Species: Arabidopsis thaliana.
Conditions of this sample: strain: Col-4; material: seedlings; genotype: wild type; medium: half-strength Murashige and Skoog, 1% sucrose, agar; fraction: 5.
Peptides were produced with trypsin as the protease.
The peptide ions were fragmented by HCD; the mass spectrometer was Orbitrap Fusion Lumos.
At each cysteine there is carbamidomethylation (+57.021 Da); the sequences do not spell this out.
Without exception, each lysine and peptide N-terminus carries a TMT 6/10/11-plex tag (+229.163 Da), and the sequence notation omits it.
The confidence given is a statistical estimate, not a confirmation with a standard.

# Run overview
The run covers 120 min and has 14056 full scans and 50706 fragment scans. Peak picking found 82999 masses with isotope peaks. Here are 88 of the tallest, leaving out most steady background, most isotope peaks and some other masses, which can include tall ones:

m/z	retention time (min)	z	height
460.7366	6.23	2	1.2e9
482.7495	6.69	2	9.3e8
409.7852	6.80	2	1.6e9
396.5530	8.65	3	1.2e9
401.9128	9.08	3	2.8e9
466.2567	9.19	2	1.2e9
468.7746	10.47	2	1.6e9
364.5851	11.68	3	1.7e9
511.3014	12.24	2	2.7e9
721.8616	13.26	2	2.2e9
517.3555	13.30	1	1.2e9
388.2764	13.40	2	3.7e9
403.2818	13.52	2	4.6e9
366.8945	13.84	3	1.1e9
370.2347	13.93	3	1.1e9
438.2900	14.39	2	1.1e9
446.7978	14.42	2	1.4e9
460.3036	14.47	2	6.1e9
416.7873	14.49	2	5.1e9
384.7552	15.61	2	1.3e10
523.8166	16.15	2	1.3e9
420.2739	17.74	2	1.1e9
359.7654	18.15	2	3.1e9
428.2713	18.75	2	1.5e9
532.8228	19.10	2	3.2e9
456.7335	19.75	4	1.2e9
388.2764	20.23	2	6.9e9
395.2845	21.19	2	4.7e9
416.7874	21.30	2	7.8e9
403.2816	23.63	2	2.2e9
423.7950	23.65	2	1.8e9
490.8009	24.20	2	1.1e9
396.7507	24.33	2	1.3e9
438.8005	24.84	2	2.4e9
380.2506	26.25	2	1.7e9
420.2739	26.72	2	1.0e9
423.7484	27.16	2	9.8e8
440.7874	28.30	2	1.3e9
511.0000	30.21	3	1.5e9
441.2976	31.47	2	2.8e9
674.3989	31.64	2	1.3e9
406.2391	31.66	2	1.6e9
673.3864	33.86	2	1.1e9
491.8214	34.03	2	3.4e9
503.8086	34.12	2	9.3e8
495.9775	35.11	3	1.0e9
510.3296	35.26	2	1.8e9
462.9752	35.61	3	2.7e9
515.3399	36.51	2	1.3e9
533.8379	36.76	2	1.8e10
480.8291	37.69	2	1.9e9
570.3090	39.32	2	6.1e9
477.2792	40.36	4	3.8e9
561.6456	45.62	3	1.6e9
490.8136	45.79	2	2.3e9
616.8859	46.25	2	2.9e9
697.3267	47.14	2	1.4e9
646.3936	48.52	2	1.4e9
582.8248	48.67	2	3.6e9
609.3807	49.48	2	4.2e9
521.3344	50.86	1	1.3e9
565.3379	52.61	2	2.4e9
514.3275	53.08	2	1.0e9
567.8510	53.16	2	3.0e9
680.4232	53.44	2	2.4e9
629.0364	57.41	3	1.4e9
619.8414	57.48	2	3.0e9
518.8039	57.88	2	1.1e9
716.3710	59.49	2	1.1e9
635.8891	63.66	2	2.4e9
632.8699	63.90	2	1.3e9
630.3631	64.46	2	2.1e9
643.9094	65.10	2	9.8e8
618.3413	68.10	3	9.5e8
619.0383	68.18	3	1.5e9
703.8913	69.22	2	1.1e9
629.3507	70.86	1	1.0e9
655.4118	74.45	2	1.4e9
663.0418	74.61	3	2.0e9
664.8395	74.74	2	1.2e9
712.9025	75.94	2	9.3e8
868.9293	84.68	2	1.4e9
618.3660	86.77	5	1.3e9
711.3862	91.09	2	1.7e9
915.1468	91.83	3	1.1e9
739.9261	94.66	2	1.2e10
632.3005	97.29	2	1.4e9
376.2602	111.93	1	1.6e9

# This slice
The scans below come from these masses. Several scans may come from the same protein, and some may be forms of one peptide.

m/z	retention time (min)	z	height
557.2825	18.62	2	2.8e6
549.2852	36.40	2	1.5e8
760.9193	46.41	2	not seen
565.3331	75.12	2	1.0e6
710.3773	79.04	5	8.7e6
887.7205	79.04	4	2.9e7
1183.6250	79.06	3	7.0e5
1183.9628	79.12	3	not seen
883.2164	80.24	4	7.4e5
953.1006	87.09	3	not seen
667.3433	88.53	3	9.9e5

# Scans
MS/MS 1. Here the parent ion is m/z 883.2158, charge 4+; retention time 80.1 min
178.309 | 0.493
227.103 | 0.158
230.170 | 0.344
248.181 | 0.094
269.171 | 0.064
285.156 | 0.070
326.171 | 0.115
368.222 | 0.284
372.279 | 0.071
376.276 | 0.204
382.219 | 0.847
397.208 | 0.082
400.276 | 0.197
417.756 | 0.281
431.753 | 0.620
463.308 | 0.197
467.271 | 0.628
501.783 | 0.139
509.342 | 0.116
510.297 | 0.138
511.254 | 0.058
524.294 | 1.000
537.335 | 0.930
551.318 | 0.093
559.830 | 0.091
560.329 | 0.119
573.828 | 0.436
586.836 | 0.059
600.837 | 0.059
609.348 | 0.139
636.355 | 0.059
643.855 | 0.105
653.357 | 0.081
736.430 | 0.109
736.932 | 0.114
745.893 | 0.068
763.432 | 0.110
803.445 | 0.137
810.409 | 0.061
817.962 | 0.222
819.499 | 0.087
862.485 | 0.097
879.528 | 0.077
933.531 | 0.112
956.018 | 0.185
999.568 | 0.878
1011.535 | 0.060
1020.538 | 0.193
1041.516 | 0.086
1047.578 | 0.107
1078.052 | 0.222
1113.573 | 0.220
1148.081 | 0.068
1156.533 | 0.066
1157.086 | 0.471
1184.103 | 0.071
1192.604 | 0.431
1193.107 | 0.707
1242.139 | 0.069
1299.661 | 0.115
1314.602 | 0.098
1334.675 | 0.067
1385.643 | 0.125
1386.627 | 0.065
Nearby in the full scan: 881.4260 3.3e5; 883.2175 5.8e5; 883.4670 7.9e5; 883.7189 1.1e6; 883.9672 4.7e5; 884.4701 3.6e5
Shortlist:
1. GIHPEVANVASADEFEYKDPVD(-h2o)GSVSK	0.55
2. GIHPEVANVASADEFEYKDPVDGS(-h2o)VSK	0.30
These differ only in where the modification sits.
Ion assignments (first sequence):
178.309 | 0.493 (n/a)
227.103 | 0.158 (internal PE)
230.170 | 0.344 (cleaved tag)
248.181 | 0.094 (n/a)
269.171 | 0.064 (b3²⁺)
285.156 | 0.070 (internal VAN)
326.171 | 0.115 (internal PEV)
368.222 | 0.284 (n/a)
372.279 | 0.071 (a2)
376.276 | 0.204 (y1)
382.219 | 0.847 (b5²⁺)
397.208 | 0.082 (internal PEVA)
400.276 | 0.197 (b2)
417.756 | 0.281 (n/a)
431.753 | 0.620 (b6²⁺)
463.308 | 0.197 (y2)
467.271 | 0.628 (b7²⁺)
501.783 | 0.139 (n/a)
509.342 | 0.116 (a3)
510.297 | 0.138 (n/a)
511.254 | 0.058 (internal PEVAN)
524.294 | 1.000 (b8²⁺)
537.335 | 0.930 (b3)
551.318 | 0.093 (n/a)
559.830 | 0.091 (n/a)
560.329 | 0.119 (n/a)
573.828 | 0.436 (b9²⁺)
586.836 | 0.059 (n/a)
600.837 | 0.059 (b10-NH3²⁺)
609.348 | 0.139 (b10²⁺)
636.355 | 0.059 (internal YKD)
643.855 | 0.105 (b11-H2O²⁺)
653.357 | 0.081 (n/a)
736.430 | 0.109 (y10²⁺)
736.932 | 0.114 (y10²⁺+i)
745.893 | 0.068 (b13²⁺)
763.432 | 0.110 (b5)
803.445 | 0.137 (y6)
810.409 | 0.061 (b14²⁺)
817.962 | 0.222 (y11²⁺)
819.499 | 0.087 (n/a)
862.485 | 0.097 (n/a)
879.528 | 0.077 (n/a)
933.531 | 0.112 (b7)
956.018 | 0.185 (y13²⁺)
999.568 | 0.878 (y8)
1011.535 | 0.060 (y14-H2O²⁺)
1020.538 | 0.193 (y14²⁺)
1041.516 | 0.086 (n/a)
1047.578 | 0.107 (b8)
1078.052 | 0.222 (y15²⁺)
1113.573 | 0.220 (y16²⁺)
1148.081 | 0.068 (y17-H2O²⁺)
1156.533 | 0.066 (n/a)
1157.086 | 0.471 (y17²⁺)
1184.103 | 0.071 (y18-NH3²⁺)
1192.604 | 0.431 (y18²⁺)
1193.107 | 0.707 (y18²⁺+i)
1242.139 | 0.069 (y19²⁺)
1299.661 | 0.115 (n/a)
1314.602 | 0.098 (n/a)
1334.675 | 0.067 (y21²⁺)
1385.643 | 0.125 (n/a)
1386.627 | 0.065 (n/a)

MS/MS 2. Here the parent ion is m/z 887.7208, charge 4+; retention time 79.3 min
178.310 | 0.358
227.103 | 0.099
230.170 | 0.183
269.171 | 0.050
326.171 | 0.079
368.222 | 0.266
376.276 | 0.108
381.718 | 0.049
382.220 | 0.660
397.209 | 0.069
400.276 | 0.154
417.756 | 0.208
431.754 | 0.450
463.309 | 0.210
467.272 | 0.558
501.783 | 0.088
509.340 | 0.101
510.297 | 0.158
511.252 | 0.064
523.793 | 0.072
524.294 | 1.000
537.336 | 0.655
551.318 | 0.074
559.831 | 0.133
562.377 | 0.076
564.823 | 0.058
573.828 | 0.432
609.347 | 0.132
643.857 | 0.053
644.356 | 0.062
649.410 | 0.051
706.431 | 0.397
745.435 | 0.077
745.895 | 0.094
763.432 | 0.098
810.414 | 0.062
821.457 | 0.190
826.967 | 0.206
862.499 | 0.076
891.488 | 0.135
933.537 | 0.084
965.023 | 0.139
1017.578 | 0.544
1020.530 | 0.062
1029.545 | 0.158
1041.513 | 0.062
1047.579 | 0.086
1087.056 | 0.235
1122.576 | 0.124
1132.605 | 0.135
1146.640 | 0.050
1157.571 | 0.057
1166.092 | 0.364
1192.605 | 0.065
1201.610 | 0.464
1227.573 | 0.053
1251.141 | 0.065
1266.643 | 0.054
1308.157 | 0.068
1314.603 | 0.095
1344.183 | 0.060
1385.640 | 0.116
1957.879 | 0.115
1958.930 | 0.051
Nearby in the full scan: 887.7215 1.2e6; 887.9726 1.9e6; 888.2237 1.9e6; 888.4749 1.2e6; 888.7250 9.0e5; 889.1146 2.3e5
Shortlist:
1. GIHPEVANVASADEFEYKDPVDGSVSK	0.99
Ion assignments:
178.310 | 0.358 (n/a)
227.103 | 0.099 (internal PE)
230.170 | 0.183 (cleaved tag)
269.171 | 0.050 (b3²⁺)
326.171 | 0.079 (internal PEV)
368.222 | 0.266 (n/a)
376.276 | 0.108 (y1)
381.718 | 0.049 (n/a)
382.220 | 0.660 (b5²⁺)
397.209 | 0.069 (internal PEVA)
400.276 | 0.154 (b2)
417.756 | 0.208 (n/a)
431.754 | 0.450 (b6²⁺)
463.309 | 0.210 (y2)
467.272 | 0.558 (b7²⁺)
501.783 | 0.088 (n/a)
509.340 | 0.101 (a3)
510.297 | 0.158 (n/a)
511.252 | 0.064 (internal PEVAN)
523.793 | 0.072 (n/a)
524.294 | 1.000 (b8²⁺)
537.336 | 0.655 (b3)
551.318 | 0.074 (n/a)
559.831 | 0.133 (n/a)
562.377 | 0.076 (y3)
564.823 | 0.058 (b9-H2O²⁺)
573.828 | 0.432 (b9²⁺)
609.347 | 0.132 (b10²⁺)
643.857 | 0.053 (b11-H2O²⁺)
644.356 | 0.062 (b11-H2O²⁺+i)
649.410 | 0.051 (y4)
706.431 | 0.397 (y5)
745.435 | 0.077 (y10²⁺)
745.895 | 0.094 (b13²⁺)
763.432 | 0.098 (b5)
810.414 | 0.062 (b14²⁺)
821.457 | 0.190 (y6)
826.967 | 0.206 (y11²⁺)
862.499 | 0.076 (b6)
891.488 | 0.135 (y12²⁺)
933.537 | 0.084 (b7)
965.023 | 0.139 (y13²⁺)
1017.578 | 0.544 (y8)
1020.530 | 0.062 (y14-H2O²⁺)
1029.545 | 0.158 (y14²⁺)
1041.513 | 0.062 (n/a)
1047.579 | 0.086 (b8)
1087.056 | 0.235 (y15²⁺)
1122.576 | 0.124 (y16²⁺)
1132.605 | 0.135 (y9)
1146.640 | 0.050 (b9)
1157.571 | 0.057 (y17-NH3²⁺)
1166.092 | 0.364 (y17²⁺)
1192.605 | 0.065 (y18-H2O²⁺)
1201.610 | 0.464 (y18²⁺)
1227.573 | 0.053 (n/a)
1251.141 | 0.065 (y19²⁺)
1266.643 | 0.054 (n/a)
1308.157 | 0.068 (y20²⁺)
1314.603 | 0.095 (n/a)
1344.183 | 0.060 (n/a)
1385.640 | 0.116 (n/a)
1957.879 | 0.115 (n/a)
1958.930 | 0.051 (n/a)

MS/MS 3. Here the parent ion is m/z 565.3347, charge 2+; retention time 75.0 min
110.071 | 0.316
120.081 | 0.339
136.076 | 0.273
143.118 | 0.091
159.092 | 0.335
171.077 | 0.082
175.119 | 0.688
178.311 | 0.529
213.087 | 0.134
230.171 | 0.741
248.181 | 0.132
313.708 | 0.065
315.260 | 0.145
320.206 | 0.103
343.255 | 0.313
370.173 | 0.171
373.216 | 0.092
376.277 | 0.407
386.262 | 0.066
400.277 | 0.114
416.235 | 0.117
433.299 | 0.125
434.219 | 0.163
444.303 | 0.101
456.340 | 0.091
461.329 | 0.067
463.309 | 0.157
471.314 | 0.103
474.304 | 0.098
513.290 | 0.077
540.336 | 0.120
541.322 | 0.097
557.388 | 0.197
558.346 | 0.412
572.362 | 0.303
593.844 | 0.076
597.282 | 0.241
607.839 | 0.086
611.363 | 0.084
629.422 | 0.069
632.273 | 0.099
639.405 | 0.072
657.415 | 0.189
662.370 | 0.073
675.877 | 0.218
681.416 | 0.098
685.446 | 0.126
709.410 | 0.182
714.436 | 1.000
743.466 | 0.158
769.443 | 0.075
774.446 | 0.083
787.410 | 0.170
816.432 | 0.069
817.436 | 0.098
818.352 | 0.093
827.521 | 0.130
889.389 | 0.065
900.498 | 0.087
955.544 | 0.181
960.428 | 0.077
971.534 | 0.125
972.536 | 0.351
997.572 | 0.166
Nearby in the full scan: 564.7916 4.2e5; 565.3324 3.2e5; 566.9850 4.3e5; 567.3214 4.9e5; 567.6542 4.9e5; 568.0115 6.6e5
Shortlist:
1. ILTWPDR	0.70
Ion assignments:
110.071 | 0.316 (n/a)
120.081 | 0.339 (n/a)
136.076 | 0.273 (n/a)
143.118 | 0.091 (n/a)
159.092 | 0.335 (immonium W)
171.077 | 0.082 (n/a)
175.119 | 0.688 (y1)
178.311 | 0.529 (n/a)
213.087 | 0.134 (n/a)
230.171 | 0.741 (cleaved tag)
248.181 | 0.132 (n/a)
313.708 | 0.065 (n/a)
315.260 | 0.145 (a1)
320.206 | 0.103 (n/a)
343.255 | 0.313 (b1)
370.173 | 0.171 (y3-NH3)
373.216 | 0.092 (n/a)
376.277 | 0.407 (n/a)
386.262 | 0.066 (n/a)
400.277 | 0.114 (n/a)
416.235 | 0.117 (n/a)
433.299 | 0.125 (n/a)
434.219 | 0.163 (n/a)
444.303 | 0.101 (n/a)
456.340 | 0.091 (b2)
461.329 | 0.067 (n/a)
463.309 | 0.157 (n/a)
471.314 | 0.103 (n/a)
474.304 | 0.098 (n/a)
513.290 | 0.077 (n/a)
540.336 | 0.120 (n/a)
541.322 | 0.097 (n/a)
557.388 | 0.197 (b3)
558.346 | 0.412 (n/a)
572.362 | 0.303 (n/a)
593.844 | 0.076 (n/a)
597.282 | 0.241 (n/a)
607.839 | 0.086 (n/a)
611.363 | 0.084 (n/a)
629.422 | 0.069 (n/a)
632.273 | 0.099 (n/a)
639.405 | 0.072 (n/a)
657.415 | 0.189 (n/a)
662.370 | 0.073 (n/a)
675.877 | 0.218 (n/a)
681.416 | 0.098 (n/a)
685.446 | 0.126 (n/a)
709.410 | 0.182 (n/a)
714.436 | 1.000 (n/a)
743.466 | 0.158 (b4)
769.443 | 0.075 (n/a)
774.446 | 0.083 (n/a)
787.410 | 0.170 (y6)
816.432 | 0.069 (n/a)
817.436 | 0.098 (n/a)
818.352 | 0.093 (n/a)
827.521 | 0.130 (n/a)
889.389 | 0.065 (n/a)
900.498 | 0.087 (n/a)
955.544 | 0.181 (b6)
960.428 | 0.077 (n/a)
971.534 | 0.125 (n/a)
972.536 | 0.351 (n/a)
997.572 | 0.166 (n/a)

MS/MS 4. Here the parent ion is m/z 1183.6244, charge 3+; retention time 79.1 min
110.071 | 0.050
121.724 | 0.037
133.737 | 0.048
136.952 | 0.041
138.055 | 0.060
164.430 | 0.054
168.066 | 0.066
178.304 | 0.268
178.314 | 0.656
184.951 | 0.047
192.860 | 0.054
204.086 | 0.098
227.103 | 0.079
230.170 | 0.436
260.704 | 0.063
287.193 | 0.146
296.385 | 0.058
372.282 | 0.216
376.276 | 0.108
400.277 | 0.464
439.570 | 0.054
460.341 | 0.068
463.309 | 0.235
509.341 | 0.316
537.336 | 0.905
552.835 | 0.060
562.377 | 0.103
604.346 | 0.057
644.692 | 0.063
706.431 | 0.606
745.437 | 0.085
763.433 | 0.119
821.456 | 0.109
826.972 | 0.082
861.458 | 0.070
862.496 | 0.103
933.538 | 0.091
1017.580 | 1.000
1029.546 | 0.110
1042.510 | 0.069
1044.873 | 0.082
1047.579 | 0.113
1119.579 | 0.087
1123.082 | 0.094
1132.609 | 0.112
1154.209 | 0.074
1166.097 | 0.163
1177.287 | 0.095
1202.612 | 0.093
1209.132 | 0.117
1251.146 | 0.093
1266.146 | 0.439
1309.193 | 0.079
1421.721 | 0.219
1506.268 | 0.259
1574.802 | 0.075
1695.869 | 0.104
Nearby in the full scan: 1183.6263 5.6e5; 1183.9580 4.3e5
Shortlist:
1. GIHPEVANVASADEFEYKDPVDGSVSK selected as M+1	0.99
Ion assignments:
110.071 | 0.050 (immonium H)
121.724 | 0.037 (n/a)
133.737 | 0.048 (n/a)
136.952 | 0.041 (n/a)
138.055 | 0.060 (n/a)
164.430 | 0.054 (n/a)
168.066 | 0.066 (n/a)
178.304 | 0.268 (n/a)
178.314 | 0.656 (n/a)
184.951 | 0.047 (n/a)
192.860 | 0.054 (n/a)
204.086 | 0.098 (n/a)
227.103 | 0.079 (internal PE)
230.170 | 0.436 (cleaved tag)
260.704 | 0.063 (n/a)
287.193 | 0.146 (b1)
296.385 | 0.058 (n/a)
372.282 | 0.216 (a2)
376.276 | 0.108 (y1)
400.277 | 0.464 (b2)
439.570 | 0.054 (n/a)
460.341 | 0.068 (n/a)
463.309 | 0.235 (y2)
509.341 | 0.316 (a3)
537.336 | 0.905 (b3)
552.835 | 0.060 (n/a)
562.377 | 0.103 (y3)
604.346 | 0.057 (n/a)
644.692 | 0.063 (n/a)
706.431 | 0.606 (y5)
745.437 | 0.085 (y10²⁺)
763.433 | 0.119 (b5)
821.456 | 0.109 (y6)
826.972 | 0.082 (y11²⁺)
861.458 | 0.070 (n/a)
862.496 | 0.103 (b6)
933.538 | 0.091 (b7)
1017.580 | 1.000 (y8)
1029.546 | 0.110 (y14²⁺)
1042.510 | 0.069 (n/a)
1044.873 | 0.082 (n/a)
1047.579 | 0.113 (b8)
1119.579 | 0.087 (n/a)
1123.082 | 0.094 (n/a)
1132.609 | 0.112 (y9)
1154.209 | 0.074 (n/a)
1166.097 | 0.163 (y17²⁺)
1177.287 | 0.095 (parent-H2O³⁺)
1202.612 | 0.093 (n/a)
1209.132 | 0.117 (n/a)
1251.146 | 0.093 (y19²⁺)
1266.146 | 0.439 (b19²⁺)
1309.193 | 0.079 (n/a)
1421.721 | 0.219 (b22²⁺)
1506.268 | 0.259 (y24²⁺)
1574.802 | 0.075 (y25²⁺)
1695.869 | 0.104 (n/a)

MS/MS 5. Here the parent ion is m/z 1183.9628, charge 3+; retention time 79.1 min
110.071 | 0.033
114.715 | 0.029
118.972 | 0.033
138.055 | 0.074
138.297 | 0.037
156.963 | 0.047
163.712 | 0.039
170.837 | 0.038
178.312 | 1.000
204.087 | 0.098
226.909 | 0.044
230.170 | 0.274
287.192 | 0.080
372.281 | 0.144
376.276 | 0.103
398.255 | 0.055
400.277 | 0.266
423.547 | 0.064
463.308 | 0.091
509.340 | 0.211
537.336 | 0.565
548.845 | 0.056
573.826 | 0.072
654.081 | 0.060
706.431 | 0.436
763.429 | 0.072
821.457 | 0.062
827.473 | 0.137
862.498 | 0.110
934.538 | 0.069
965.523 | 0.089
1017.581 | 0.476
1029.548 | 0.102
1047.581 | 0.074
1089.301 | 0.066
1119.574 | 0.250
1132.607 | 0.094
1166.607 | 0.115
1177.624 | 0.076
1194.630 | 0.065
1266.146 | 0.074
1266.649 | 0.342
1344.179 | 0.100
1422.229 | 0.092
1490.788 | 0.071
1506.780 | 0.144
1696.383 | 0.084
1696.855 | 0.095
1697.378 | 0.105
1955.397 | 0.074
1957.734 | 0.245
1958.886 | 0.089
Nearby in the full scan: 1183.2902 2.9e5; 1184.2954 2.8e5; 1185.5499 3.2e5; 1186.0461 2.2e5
Shortlist:
1. GIHPEVANVASADEFEYKDPVDGSVSK selected as M+2	0.99
Ion assignments:
110.071 | 0.033 (immonium H)
114.715 | 0.029 (n/a)
118.972 | 0.033 (n/a)
138.055 | 0.074 (n/a)
138.297 | 0.037 (n/a)
156.963 | 0.047 (n/a)
163.712 | 0.039 (n/a)
170.837 | 0.038 (n/a)
178.312 | 1.000 (n/a)
204.087 | 0.098 (n/a)
226.909 | 0.044 (n/a)
230.170 | 0.274 (cleaved tag)
287.192 | 0.080 (b1)
372.281 | 0.144 (a2)
376.276 | 0.103 (y1)
398.255 | 0.055 (n/a)
400.277 | 0.266 (b2)
423.547 | 0.064 (n/a)
463.308 | 0.091 (y2)
509.340 | 0.211 (a3)
537.336 | 0.565 (b3)
548.845 | 0.056 (n/a)
573.826 | 0.072 (b9²⁺)
654.081 | 0.060 (n/a)
706.431 | 0.436 (y5)
763.429 | 0.072 (b5)
821.457 | 0.062 (y6)
827.473 | 0.137 (n/a)
862.498 | 0.110 (b6)
934.538 | 0.069 (n/a)
965.523 | 0.089 (n/a)
1017.581 | 0.476 (y8)
1029.548 | 0.102 (y14²⁺)
1047.581 | 0.074 (b8)
1089.301 | 0.066 (n/a)
1119.574 | 0.250 (n/a)
1132.607 | 0.094 (y9)
1166.607 | 0.115 (n/a)
1177.624 | 0.076 (parent-NH3³⁺)
1194.630 | 0.065 (n/a)
1266.146 | 0.074 (b19²⁺)
1266.649 | 0.342 (b19²⁺+i)
1344.179 | 0.100 (n/a)
1422.229 | 0.092 (n/a)
1490.788 | 0.071 (b13)
1506.780 | 0.144 (n/a)
1696.383 | 0.084 (n/a)
1696.855 | 0.095 (n/a)
1697.378 | 0.105 (n/a)
1955.397 | 0.074 (n/a)
1957.734 | 0.245 (n/a)
1958.886 | 0.089 (n/a)

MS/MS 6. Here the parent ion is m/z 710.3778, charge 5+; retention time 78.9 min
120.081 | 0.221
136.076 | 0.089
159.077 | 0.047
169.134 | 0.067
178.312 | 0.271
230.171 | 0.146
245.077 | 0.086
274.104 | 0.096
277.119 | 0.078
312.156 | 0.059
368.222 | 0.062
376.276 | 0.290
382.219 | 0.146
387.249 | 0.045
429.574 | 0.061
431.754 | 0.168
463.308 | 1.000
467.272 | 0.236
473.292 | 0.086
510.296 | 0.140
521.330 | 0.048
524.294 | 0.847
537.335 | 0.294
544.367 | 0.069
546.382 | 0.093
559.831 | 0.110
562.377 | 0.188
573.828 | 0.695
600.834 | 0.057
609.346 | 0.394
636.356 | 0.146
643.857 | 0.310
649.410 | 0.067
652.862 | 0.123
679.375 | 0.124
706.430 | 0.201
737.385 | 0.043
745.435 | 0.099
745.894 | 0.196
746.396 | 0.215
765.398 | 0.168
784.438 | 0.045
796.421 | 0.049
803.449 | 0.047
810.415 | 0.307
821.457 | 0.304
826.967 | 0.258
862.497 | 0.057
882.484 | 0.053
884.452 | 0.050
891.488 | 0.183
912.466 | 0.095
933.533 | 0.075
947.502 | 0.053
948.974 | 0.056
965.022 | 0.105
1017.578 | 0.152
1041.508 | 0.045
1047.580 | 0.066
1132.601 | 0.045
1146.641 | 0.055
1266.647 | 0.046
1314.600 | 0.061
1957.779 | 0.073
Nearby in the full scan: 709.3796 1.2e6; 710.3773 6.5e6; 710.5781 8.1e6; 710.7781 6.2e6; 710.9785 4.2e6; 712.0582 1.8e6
Same neutral mass as scan 2, at another charge and at about the same time. The peaks in common include that scan's y5, y6, y8, y9, y10²⁺, y11²⁺, y12²⁺ and y13²⁺.
Shortlist:
1. GIHPEVANVASADEFEYKDPVDGSVSK	0.99
Ion assignments:
120.081 | 0.221 (immonium F)
136.076 | 0.089 (immonium Y)
159.077 | 0.047 (internal AS)
169.134 | 0.067 (n/a)
178.312 | 0.271 (n/a)
230.171 | 0.146 (cleaved tag)
245.077 | 0.086 (internal DE)
274.104 | 0.096 (internal SAD)
277.119 | 0.078 (internal EF)
312.156 | 0.059 (internal DPV)
368.222 | 0.062 (n/a)
376.276 | 0.290 (y1)
382.219 | 0.146 (b5²⁺)
387.249 | 0.045 (n/a)
429.574 | 0.061 (n/a)
431.754 | 0.168 (b6²⁺)
463.308 | 1.000 (y2)
467.272 | 0.236 (b7²⁺)
473.292 | 0.086 (internal KD)
510.296 | 0.140 (n/a)
521.330 | 0.048 (internal YK)
524.294 | 0.847 (b8²⁺)
537.335 | 0.294 (b3)
544.367 | 0.069 (y3-H2O)
546.382 | 0.093 (n/a)
559.831 | 0.110 (n/a)
562.377 | 0.188 (y3)
573.828 | 0.695 (b9²⁺)
600.834 | 0.057 (b10-NH3²⁺)
609.346 | 0.394 (b10²⁺)
636.356 | 0.146 (internal YKD)
643.857 | 0.310 (b11-H2O²⁺)
649.410 | 0.067 (y4)
652.862 | 0.123 (b11²⁺)
679.375 | 0.124 (b12-H2O²⁺)
706.430 | 0.201 (y5)
737.385 | 0.043 (b13-NH3²⁺)
745.435 | 0.099 (y10²⁺)
745.894 | 0.196 (b13²⁺)
746.396 | 0.215 (b13²⁺+i)
765.398 | 0.168 (internal EYKD)
784.438 | 0.045 (n/a)
796.421 | 0.049 (n/a)
803.449 | 0.047 (y6-H2O)
810.415 | 0.307 (b14²⁺)
821.457 | 0.304 (y6)
826.967 | 0.258 (y11²⁺)
862.497 | 0.057 (b6)
882.484 | 0.053 (y12-H2O²⁺)
884.452 | 0.050 (n/a)
891.488 | 0.183 (y12²⁺)
912.466 | 0.095 (n/a)
933.533 | 0.075 (b7)
947.502 | 0.053 (n/a)
948.974 | 0.056 (n/a)
965.022 | 0.105 (y13²⁺)
1017.578 | 0.152 (y8)
1041.508 | 0.045 (n/a)
1047.580 | 0.066 (b8)
1132.601 | 0.045 (y9)
1146.641 | 0.055 (b9)
1266.647 | 0.046 (n/a)
1314.600 | 0.061 (n/a)
1957.779 | 0.073 (n/a)

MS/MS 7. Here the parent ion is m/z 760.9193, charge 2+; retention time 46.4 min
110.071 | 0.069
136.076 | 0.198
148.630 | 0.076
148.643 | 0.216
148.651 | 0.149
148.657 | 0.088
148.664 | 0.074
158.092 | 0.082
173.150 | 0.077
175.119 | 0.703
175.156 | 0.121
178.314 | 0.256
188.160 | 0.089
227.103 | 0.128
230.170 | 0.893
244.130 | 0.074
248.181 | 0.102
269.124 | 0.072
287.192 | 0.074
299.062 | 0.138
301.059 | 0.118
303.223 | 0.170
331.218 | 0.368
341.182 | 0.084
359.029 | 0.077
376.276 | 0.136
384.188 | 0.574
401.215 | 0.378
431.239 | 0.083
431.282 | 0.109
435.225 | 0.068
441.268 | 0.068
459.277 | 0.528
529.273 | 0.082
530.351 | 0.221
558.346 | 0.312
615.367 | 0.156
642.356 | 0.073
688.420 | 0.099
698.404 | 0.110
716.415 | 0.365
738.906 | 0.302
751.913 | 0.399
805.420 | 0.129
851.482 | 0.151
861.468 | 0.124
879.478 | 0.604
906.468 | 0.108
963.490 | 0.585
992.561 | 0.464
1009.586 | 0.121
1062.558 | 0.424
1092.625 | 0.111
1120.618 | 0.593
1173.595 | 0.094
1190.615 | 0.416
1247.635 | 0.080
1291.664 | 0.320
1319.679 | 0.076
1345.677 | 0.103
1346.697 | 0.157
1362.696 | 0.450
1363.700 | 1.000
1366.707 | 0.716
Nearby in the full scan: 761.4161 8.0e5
Shortlist:
1. TQVGTYLQPER	0.99
Ion assignments:
110.071 | 0.069 (n/a)
136.076 | 0.198 (immonium Y)
148.630 | 0.076 (n/a)
148.643 | 0.216 (n/a)
148.651 | 0.149 (n/a)
148.657 | 0.088 (n/a)
148.664 | 0.074 (n/a)
158.092 | 0.082 (y1-NH3)
173.150 | 0.077 (n/a)
175.119 | 0.703 (y1)
175.156 | 0.121 (n/a)
178.314 | 0.256 (n/a)
188.160 | 0.089 (n/a)
227.103 | 0.128 (internal PE)
230.170 | 0.893 (cleaved tag)
244.130 | 0.074 (n/a)
248.181 | 0.102 (n/a)
269.124 | 0.072 (n/a)
287.192 | 0.074 (n/a)
299.062 | 0.138 (n/a)
301.059 | 0.118 (n/a)
303.223 | 0.170 (a1)
331.218 | 0.368 (b1)
341.182 | 0.084 (n/a)
359.029 | 0.077 (n/a)
376.276 | 0.136 (n/a)
384.188 | 0.574 (y3-NH3)
401.215 | 0.378 (y3)
431.239 | 0.083 (n/a)
431.282 | 0.109 (a2)
435.225 | 0.068 (internal GTYL)
441.268 | 0.068 (b2-H2O)
459.277 | 0.528 (b2)
529.273 | 0.082 (y4)
530.351 | 0.221 (a3)
558.346 | 0.312 (b3)
615.367 | 0.156 (b4)
642.356 | 0.073 (y5)
688.420 | 0.099 (a5)
698.404 | 0.110 (b5-H2O)
716.415 | 0.365 (b5)
738.906 | 0.302 (n/a)
751.913 | 0.399 (parent-H2O²⁺)
805.420 | 0.129 (y6)
851.482 | 0.151 (a6)
861.468 | 0.124 (b6-H2O)
879.478 | 0.604 (b6)
906.468 | 0.108 (y7)
963.490 | 0.585 (y8)
992.561 | 0.464 (b7)
1009.586 | 0.121 (n/a)
1062.558 | 0.424 (y9)
1092.625 | 0.111 (a8)
1120.618 | 0.593 (b8)
1173.595 | 0.094 (y10-NH3)
1190.615 | 0.416 (y10)
1247.635 | 0.080 (n/a)
1291.664 | 0.320 (n/a)
1319.679 | 0.076 (n/a)
1345.677 | 0.103 (n/a)
1346.697 | 0.157 (n/a)
1362.696 | 0.450 (n/a)
1363.700 | 1.000 (n/a)
1366.707 | 0.716 (n/a)

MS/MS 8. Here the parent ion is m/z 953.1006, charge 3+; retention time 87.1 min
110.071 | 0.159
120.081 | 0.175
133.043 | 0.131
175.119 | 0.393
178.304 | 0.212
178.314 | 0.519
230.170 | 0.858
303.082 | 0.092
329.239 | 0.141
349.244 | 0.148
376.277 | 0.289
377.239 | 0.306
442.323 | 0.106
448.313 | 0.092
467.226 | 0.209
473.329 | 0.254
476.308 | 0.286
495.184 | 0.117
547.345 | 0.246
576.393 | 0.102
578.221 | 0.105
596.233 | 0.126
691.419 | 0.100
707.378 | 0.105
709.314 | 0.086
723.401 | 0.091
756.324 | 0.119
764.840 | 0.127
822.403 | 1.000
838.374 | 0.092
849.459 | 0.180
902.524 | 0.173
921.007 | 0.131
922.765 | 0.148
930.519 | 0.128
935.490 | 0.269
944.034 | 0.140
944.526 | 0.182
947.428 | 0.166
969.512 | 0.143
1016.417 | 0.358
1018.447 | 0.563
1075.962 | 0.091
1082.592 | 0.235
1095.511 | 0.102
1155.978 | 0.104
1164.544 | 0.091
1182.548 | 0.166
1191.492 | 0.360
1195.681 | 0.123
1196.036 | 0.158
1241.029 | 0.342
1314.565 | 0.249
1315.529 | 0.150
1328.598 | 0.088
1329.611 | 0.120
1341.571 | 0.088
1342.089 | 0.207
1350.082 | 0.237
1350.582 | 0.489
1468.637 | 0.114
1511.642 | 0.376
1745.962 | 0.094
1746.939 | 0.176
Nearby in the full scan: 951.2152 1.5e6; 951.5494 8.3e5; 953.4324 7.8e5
Shortlist:
1. FVACDICSFPVCRPCYEYER	0.99
Ion assignments:
110.071 | 0.159 (n/a)
120.081 | 0.175 (immonium F)
133.043 | 0.131 (immonium C(cam))
175.119 | 0.393 (y1)
178.304 | 0.212 (n/a)
178.314 | 0.519 (n/a)
230.170 | 0.858 (cleaved tag)
303.082 | 0.092 (n/a)
329.239 | 0.141 (n/a)
349.244 | 0.148 (a1)
376.277 | 0.289 (n/a)
377.239 | 0.306 (b1)
442.323 | 0.106 (n/a)
448.313 | 0.092 (a2)
467.226 | 0.209 (y3)
473.329 | 0.254 (n/a)
476.308 | 0.286 (b2)
495.184 | 0.117 (n/a)
547.345 | 0.246 (b3)
576.393 | 0.102 (n/a)
578.221 | 0.105 (n/a)
596.233 | 0.126 (n/a)
691.419 | 0.100 (n/a)
707.378 | 0.105 (b4)
709.314 | 0.086 (n/a)
723.401 | 0.091 (n/a)
756.324 | 0.119 (y11-NH3²⁺)
764.840 | 0.127 (y11²⁺)
822.403 | 1.000 (b5)
838.374 | 0.092 (y12²⁺)
849.459 | 0.180 (n/a)
902.524 | 0.173 (n/a)
921.007 | 0.131 (n/a)
922.765 | 0.148 (n/a)
930.519 | 0.128 (n/a)
935.490 | 0.269 (b6)
944.034 | 0.140 (n/a)
944.526 | 0.182 (n/a)
947.428 | 0.166 (parent-NH3³⁺)
969.512 | 0.143 (n/a)
1016.417 | 0.358 (y7)
1018.447 | 0.563 (y15²⁺)
1075.962 | 0.091 (y16²⁺)
1082.592 | 0.235 (n/a)
1095.511 | 0.102 (b7)
1155.978 | 0.104 (y17²⁺)
1164.544 | 0.091 (b8-H2O)
1182.548 | 0.166 (b8)
1191.492 | 0.360 (y18²⁺)
1195.681 | 0.123 (n/a)
1196.036 | 0.158 (b17²⁺)
1241.029 | 0.342 (y19²⁺)
1314.565 | 0.249 (n/a)
1315.529 | 0.150 (y9-NH3)
1328.598 | 0.088 (n/a)
1329.611 | 0.120 (b9)
1341.571 | 0.088 (n/a)
1342.089 | 0.207 (b19²⁺)
1350.082 | 0.237 (n/a)
1350.582 | 0.489 (n/a)
1468.637 | 0.114 (n/a)
1511.642 | 0.376 (y11-NH3)
1745.962 | 0.094 (n/a)
1746.939 | 0.176 (n/a)

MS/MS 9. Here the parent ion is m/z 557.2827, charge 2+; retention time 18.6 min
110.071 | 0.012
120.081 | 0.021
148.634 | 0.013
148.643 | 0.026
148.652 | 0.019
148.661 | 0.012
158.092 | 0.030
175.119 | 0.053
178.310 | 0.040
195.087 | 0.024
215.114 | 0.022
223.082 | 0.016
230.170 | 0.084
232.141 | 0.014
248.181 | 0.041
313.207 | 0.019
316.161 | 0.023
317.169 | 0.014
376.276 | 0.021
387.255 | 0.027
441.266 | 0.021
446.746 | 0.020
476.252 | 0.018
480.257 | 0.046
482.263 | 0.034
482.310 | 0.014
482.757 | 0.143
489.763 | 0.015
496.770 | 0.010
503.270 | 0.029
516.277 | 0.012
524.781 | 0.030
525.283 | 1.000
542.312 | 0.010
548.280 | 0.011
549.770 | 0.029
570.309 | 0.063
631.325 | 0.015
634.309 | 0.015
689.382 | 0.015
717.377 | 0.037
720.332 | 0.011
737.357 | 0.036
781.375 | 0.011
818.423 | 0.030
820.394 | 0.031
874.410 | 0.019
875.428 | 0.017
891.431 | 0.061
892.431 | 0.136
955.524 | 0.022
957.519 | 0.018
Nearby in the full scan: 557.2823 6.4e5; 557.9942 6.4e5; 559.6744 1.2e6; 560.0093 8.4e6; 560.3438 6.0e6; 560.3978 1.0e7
Shortlist:
1. M(ox)QEFTGR	0.90
Ion assignments:
110.071 | 0.012 (n/a)
120.081 | 0.021 (immonium F)
148.634 | 0.013 (n/a)
148.643 | 0.026 (n/a)
148.652 | 0.019 (n/a)
148.661 | 0.012 (n/a)
158.092 | 0.030 (y1-NH3)
175.119 | 0.053 (y1)
178.310 | 0.040 (n/a)
195.087 | 0.024 (n/a)
215.114 | 0.022 (y2-NH3)
223.082 | 0.016 (n/a)
230.170 | 0.084 (cleaved tag)
232.141 | 0.014 (y2)
248.181 | 0.041 (n/a)
313.207 | 0.019 (n/a)
316.161 | 0.023 (y3-NH3)
317.169 | 0.014 (n/a)
376.276 | 0.021 (n/a)
387.255 | 0.027 (n/a)
441.266 | 0.021 (b2-CH4SO)
446.746 | 0.020 (n/a)
476.252 | 0.018 (n/a)
480.257 | 0.046 (y4)
482.263 | 0.034 (n/a)
482.310 | 0.014 (n/a)
482.757 | 0.143 (n/a)
489.763 | 0.015 (n/a)
496.770 | 0.010 (n/a)
503.270 | 0.029 (n/a)
516.277 | 0.012 (n/a)
524.781 | 0.030 (n/a)
525.283 | 1.000 (parent-CH4SO²⁺)
542.312 | 0.010 (n/a)
548.280 | 0.011 (parent-H2O²⁺)
549.770 | 0.029 (n/a)
570.309 | 0.063 (b3-CH4SO)
631.325 | 0.015 (n/a)
634.309 | 0.015 (b3)
689.382 | 0.015 (n/a)
717.377 | 0.037 (b4-CH4SO)
720.332 | 0.011 (y6-NH3)
737.357 | 0.036 (y6)
781.375 | 0.011 (b4)
818.423 | 0.030 (b5-CH4SO)
820.394 | 0.031 (n/a)
874.410 | 0.019 (n/a)
875.428 | 0.017 (n/a)
891.431 | 0.061 (n/a)
892.431 | 0.136 (n/a)
955.524 | 0.022 (n/a)
957.519 | 0.018 (n/a)

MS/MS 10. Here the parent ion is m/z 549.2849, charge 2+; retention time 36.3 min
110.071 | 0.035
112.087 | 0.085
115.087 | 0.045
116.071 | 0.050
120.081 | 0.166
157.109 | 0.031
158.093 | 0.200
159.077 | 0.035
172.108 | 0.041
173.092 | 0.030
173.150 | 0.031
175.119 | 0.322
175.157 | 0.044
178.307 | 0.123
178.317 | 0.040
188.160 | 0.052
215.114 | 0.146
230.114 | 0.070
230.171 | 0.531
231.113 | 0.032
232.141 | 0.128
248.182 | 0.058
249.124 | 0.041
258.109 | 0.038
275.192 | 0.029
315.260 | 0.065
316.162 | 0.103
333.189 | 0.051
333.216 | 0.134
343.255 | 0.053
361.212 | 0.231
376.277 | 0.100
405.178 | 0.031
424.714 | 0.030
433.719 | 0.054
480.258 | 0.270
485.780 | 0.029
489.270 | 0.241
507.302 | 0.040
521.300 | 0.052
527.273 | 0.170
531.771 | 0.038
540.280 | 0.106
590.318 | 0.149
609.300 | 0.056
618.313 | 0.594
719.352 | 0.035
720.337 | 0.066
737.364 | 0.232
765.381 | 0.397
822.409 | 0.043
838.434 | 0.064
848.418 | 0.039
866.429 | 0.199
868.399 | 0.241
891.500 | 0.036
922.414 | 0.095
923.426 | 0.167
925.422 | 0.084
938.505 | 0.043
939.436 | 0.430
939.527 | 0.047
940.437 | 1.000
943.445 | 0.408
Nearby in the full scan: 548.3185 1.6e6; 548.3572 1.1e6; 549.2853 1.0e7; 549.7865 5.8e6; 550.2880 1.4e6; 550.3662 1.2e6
Relative to scan 9, this peptide measures about 16.00 Da lighter. Recurring here: that scan's y1, y2, y4 and y6. Shifted by that mass: scan 9's b3 to 618.313, b4 to 765.381.
Shortlist:
1. MQEFTGR	0.99
Ion assignments:
110.071 | 0.035 (n/a)
112.087 | 0.085 (immonium R-NH3)
115.087 | 0.045 (n/a)
116.071 | 0.050 (n/a)
120.081 | 0.166 (immonium F)
157.109 | 0.031 (y1-H2O)
158.093 | 0.200 (y1-NH3)
159.077 | 0.035 (internal TG)
172.108 | 0.041 (n/a)
173.092 | 0.030 (n/a)
173.150 | 0.031 (n/a)
175.119 | 0.322 (y1)
175.157 | 0.044 (n/a)
178.307 | 0.123 (n/a)
178.317 | 0.040 (n/a)
188.160 | 0.052 (n/a)
215.114 | 0.146 (y2-NH3)
230.114 | 0.070 (internal QE-CO)
230.171 | 0.531 (cleaved tag)
231.113 | 0.032 (internal FT-H2O)
232.141 | 0.128 (y2)
248.182 | 0.058 (n/a)
249.124 | 0.041 (internal FT)
258.109 | 0.038 (internal QE)
275.192 | 0.029 (n/a)
315.260 | 0.065 (n/a)
316.162 | 0.103 (y3-NH3)
333.189 | 0.051 (y3)
333.216 | 0.134 (a1)
343.255 | 0.053 (n/a)
361.212 | 0.231 (b1)
376.277 | 0.100 (n/a)
405.178 | 0.031 (internal QEF)
424.714 | 0.030 (n/a)
433.719 | 0.054 (n/a)
480.258 | 0.270 (y4)
485.780 | 0.029 (n/a)
489.270 | 0.241 (b2)
507.302 | 0.040 (n/a)
521.300 | 0.052 (n/a)
527.273 | 0.170 (n/a)
531.771 | 0.038 (n/a)
540.280 | 0.106 (parent-H2O²⁺)
590.318 | 0.149 (a3)
609.300 | 0.056 (y5)
618.313 | 0.594 (b3)
719.352 | 0.035 (y6-H2O)
720.337 | 0.066 (y6-NH3)
737.364 | 0.232 (y6)
765.381 | 0.397 (b4)
822.409 | 0.043 (n/a)
838.434 | 0.064 (a5)
848.418 | 0.039 (b5-H2O)
866.429 | 0.199 (b5)
868.399 | 0.241 (n/a)
891.500 | 0.036 (n/a)
922.414 | 0.095 (n/a)
923.426 | 0.167 (n/a)
925.422 | 0.084 (n/a)
938.505 | 0.043 (n/a)
939.436 | 0.430 (n/a)
939.527 | 0.047 (n/a)
940.437 | 1.000 (n/a)
943.445 | 0.408 (n/a)

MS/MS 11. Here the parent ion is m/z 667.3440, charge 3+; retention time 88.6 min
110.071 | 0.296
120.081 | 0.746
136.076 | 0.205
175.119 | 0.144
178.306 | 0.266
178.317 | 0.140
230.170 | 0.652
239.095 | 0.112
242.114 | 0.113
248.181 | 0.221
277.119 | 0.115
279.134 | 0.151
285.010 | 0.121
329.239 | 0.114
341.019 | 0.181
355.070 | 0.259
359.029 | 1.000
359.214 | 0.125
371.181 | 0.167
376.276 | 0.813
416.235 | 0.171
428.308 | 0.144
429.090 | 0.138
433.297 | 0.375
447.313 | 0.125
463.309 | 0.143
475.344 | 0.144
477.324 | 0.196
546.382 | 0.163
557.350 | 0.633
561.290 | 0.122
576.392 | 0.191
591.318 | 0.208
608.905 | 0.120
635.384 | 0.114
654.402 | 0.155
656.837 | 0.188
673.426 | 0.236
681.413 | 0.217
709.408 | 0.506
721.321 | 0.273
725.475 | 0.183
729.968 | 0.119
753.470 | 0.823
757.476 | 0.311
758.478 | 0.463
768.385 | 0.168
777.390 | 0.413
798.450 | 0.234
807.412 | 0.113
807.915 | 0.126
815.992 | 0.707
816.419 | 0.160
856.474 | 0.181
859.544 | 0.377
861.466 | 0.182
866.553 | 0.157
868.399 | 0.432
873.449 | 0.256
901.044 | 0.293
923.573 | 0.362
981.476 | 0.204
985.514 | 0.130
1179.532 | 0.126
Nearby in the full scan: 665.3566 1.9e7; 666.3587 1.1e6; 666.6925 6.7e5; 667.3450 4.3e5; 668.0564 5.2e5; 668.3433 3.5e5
Shortlist:
1. EAMCFLM(ox)DPNLGK	0.99
Ion assignments:
110.071 | 0.296 (n/a)
120.081 | 0.746 (immonium F)
136.076 | 0.205 (n/a)
175.119 | 0.144 (n/a)
178.306 | 0.266 (n/a)
178.317 | 0.140 (n/a)
230.170 | 0.652 (cleaved tag)
239.095 | 0.112 (n/a)
242.114 | 0.113 (n/a)
248.181 | 0.221 (n/a)
277.119 | 0.115 (n/a)
279.134 | 0.151 (n/a)
285.010 | 0.121 (n/a)
329.239 | 0.114 (n/a)
341.019 | 0.181 (n/a)
355.070 | 0.259 (n/a)
359.029 | 1.000 (n/a)
359.214 | 0.125 (b1)
371.181 | 0.167 (n/a)
376.276 | 0.813 (y1)
416.235 | 0.171 (n/a)
428.308 | 0.144 (n/a)
429.090 | 0.138 (n/a)
433.297 | 0.375 (y2)
447.313 | 0.125 (n/a)
463.309 | 0.143 (n/a)
475.344 | 0.144 (n/a)
477.324 | 0.196 (n/a)
546.382 | 0.163 (y3)
557.350 | 0.633 (n/a)
561.290 | 0.122 (b3)
576.392 | 0.191 (n/a)
591.318 | 0.208 (n/a)
608.905 | 0.120 (n/a)
635.384 | 0.114 (n/a)
654.402 | 0.155 (n/a)
656.837 | 0.188 (n/a)
673.426 | 0.236 (n/a)
681.413 | 0.217 (n/a)
709.408 | 0.506 (n/a)
721.321 | 0.273 (b4)
725.475 | 0.183 (n/a)
729.968 | 0.119 (n/a)
753.470 | 0.823 (n/a)
757.476 | 0.311 (y5)
758.478 | 0.463 (n/a)
768.385 | 0.168 (n/a)
777.390 | 0.413 (n/a)
798.450 | 0.234 (n/a)
807.412 | 0.113 (n/a)
807.915 | 0.126 (n/a)
815.992 | 0.707 (n/a)
816.419 | 0.160 (n/a)
856.474 | 0.181 (n/a)
859.544 | 0.377 (n/a)
861.466 | 0.182 (n/a)
866.553 | 0.157 (n/a)
868.399 | 0.432 (n/a)
873.449 | 0.256 (n/a)
901.044 | 0.293 (n/a)
923.573 | 0.362 (n/a)
981.476 | 0.204 (b6)
985.514 | 0.130 (n/a)
1179.532 | 0.126 (b8-CH4SO)

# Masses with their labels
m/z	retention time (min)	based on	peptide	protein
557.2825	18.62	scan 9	M(ox)QEFTGR	At1g70730
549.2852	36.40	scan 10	MQEFTGR	At1g70730
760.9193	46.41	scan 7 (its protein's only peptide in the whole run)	TQVGTYLQPER	BUB3.1 (rests on one peptide)
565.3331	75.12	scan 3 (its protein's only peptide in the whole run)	ILTWPDR (uncertain)	Receptor protein kinase-like protein (Q9FMT0), if the peptide is right (rests on one peptide)
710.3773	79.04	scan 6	GIHPEVANVASADEFEYKDPVDGSVSK	At1g70730
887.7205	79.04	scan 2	GIHPEVANVASADEFEYKDPVDGSVSK	At1g70730
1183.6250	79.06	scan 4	GIHPEVANVASADEFEYKDPVDGSVSK selected as M+1	At1g70730
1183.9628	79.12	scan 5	GIHPEVANVASADEFEYKDPVDGSVSK selected as M+2	At1g70730
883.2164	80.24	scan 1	GIHPEVANVASADEFEYKDPVD(-h2o)GSVSK (site uncertain)	At1g70730
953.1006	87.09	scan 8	FVACDICSFPVCRPCYEYER	CESA3
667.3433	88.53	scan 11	EAMCFLM(ox)DPNLGK	CESA3

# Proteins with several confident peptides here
- Scans 1, 2, 4, 5, 6, 9 and 10: 2 peptides of Probable phosphoglucomutase, cytoplasmic 2 (At1g70730, Q9SGC1). These scans cover residues 483-509 and 572-578 of its 585 residues.
- Scans 8 and 11: 2 peptides of Cellulose synthase A catalytic subunit 3 [UDP-forming] (CESA3, Q941L0). These scans cover residues 36-55 and 558-570 of its 1065 residues.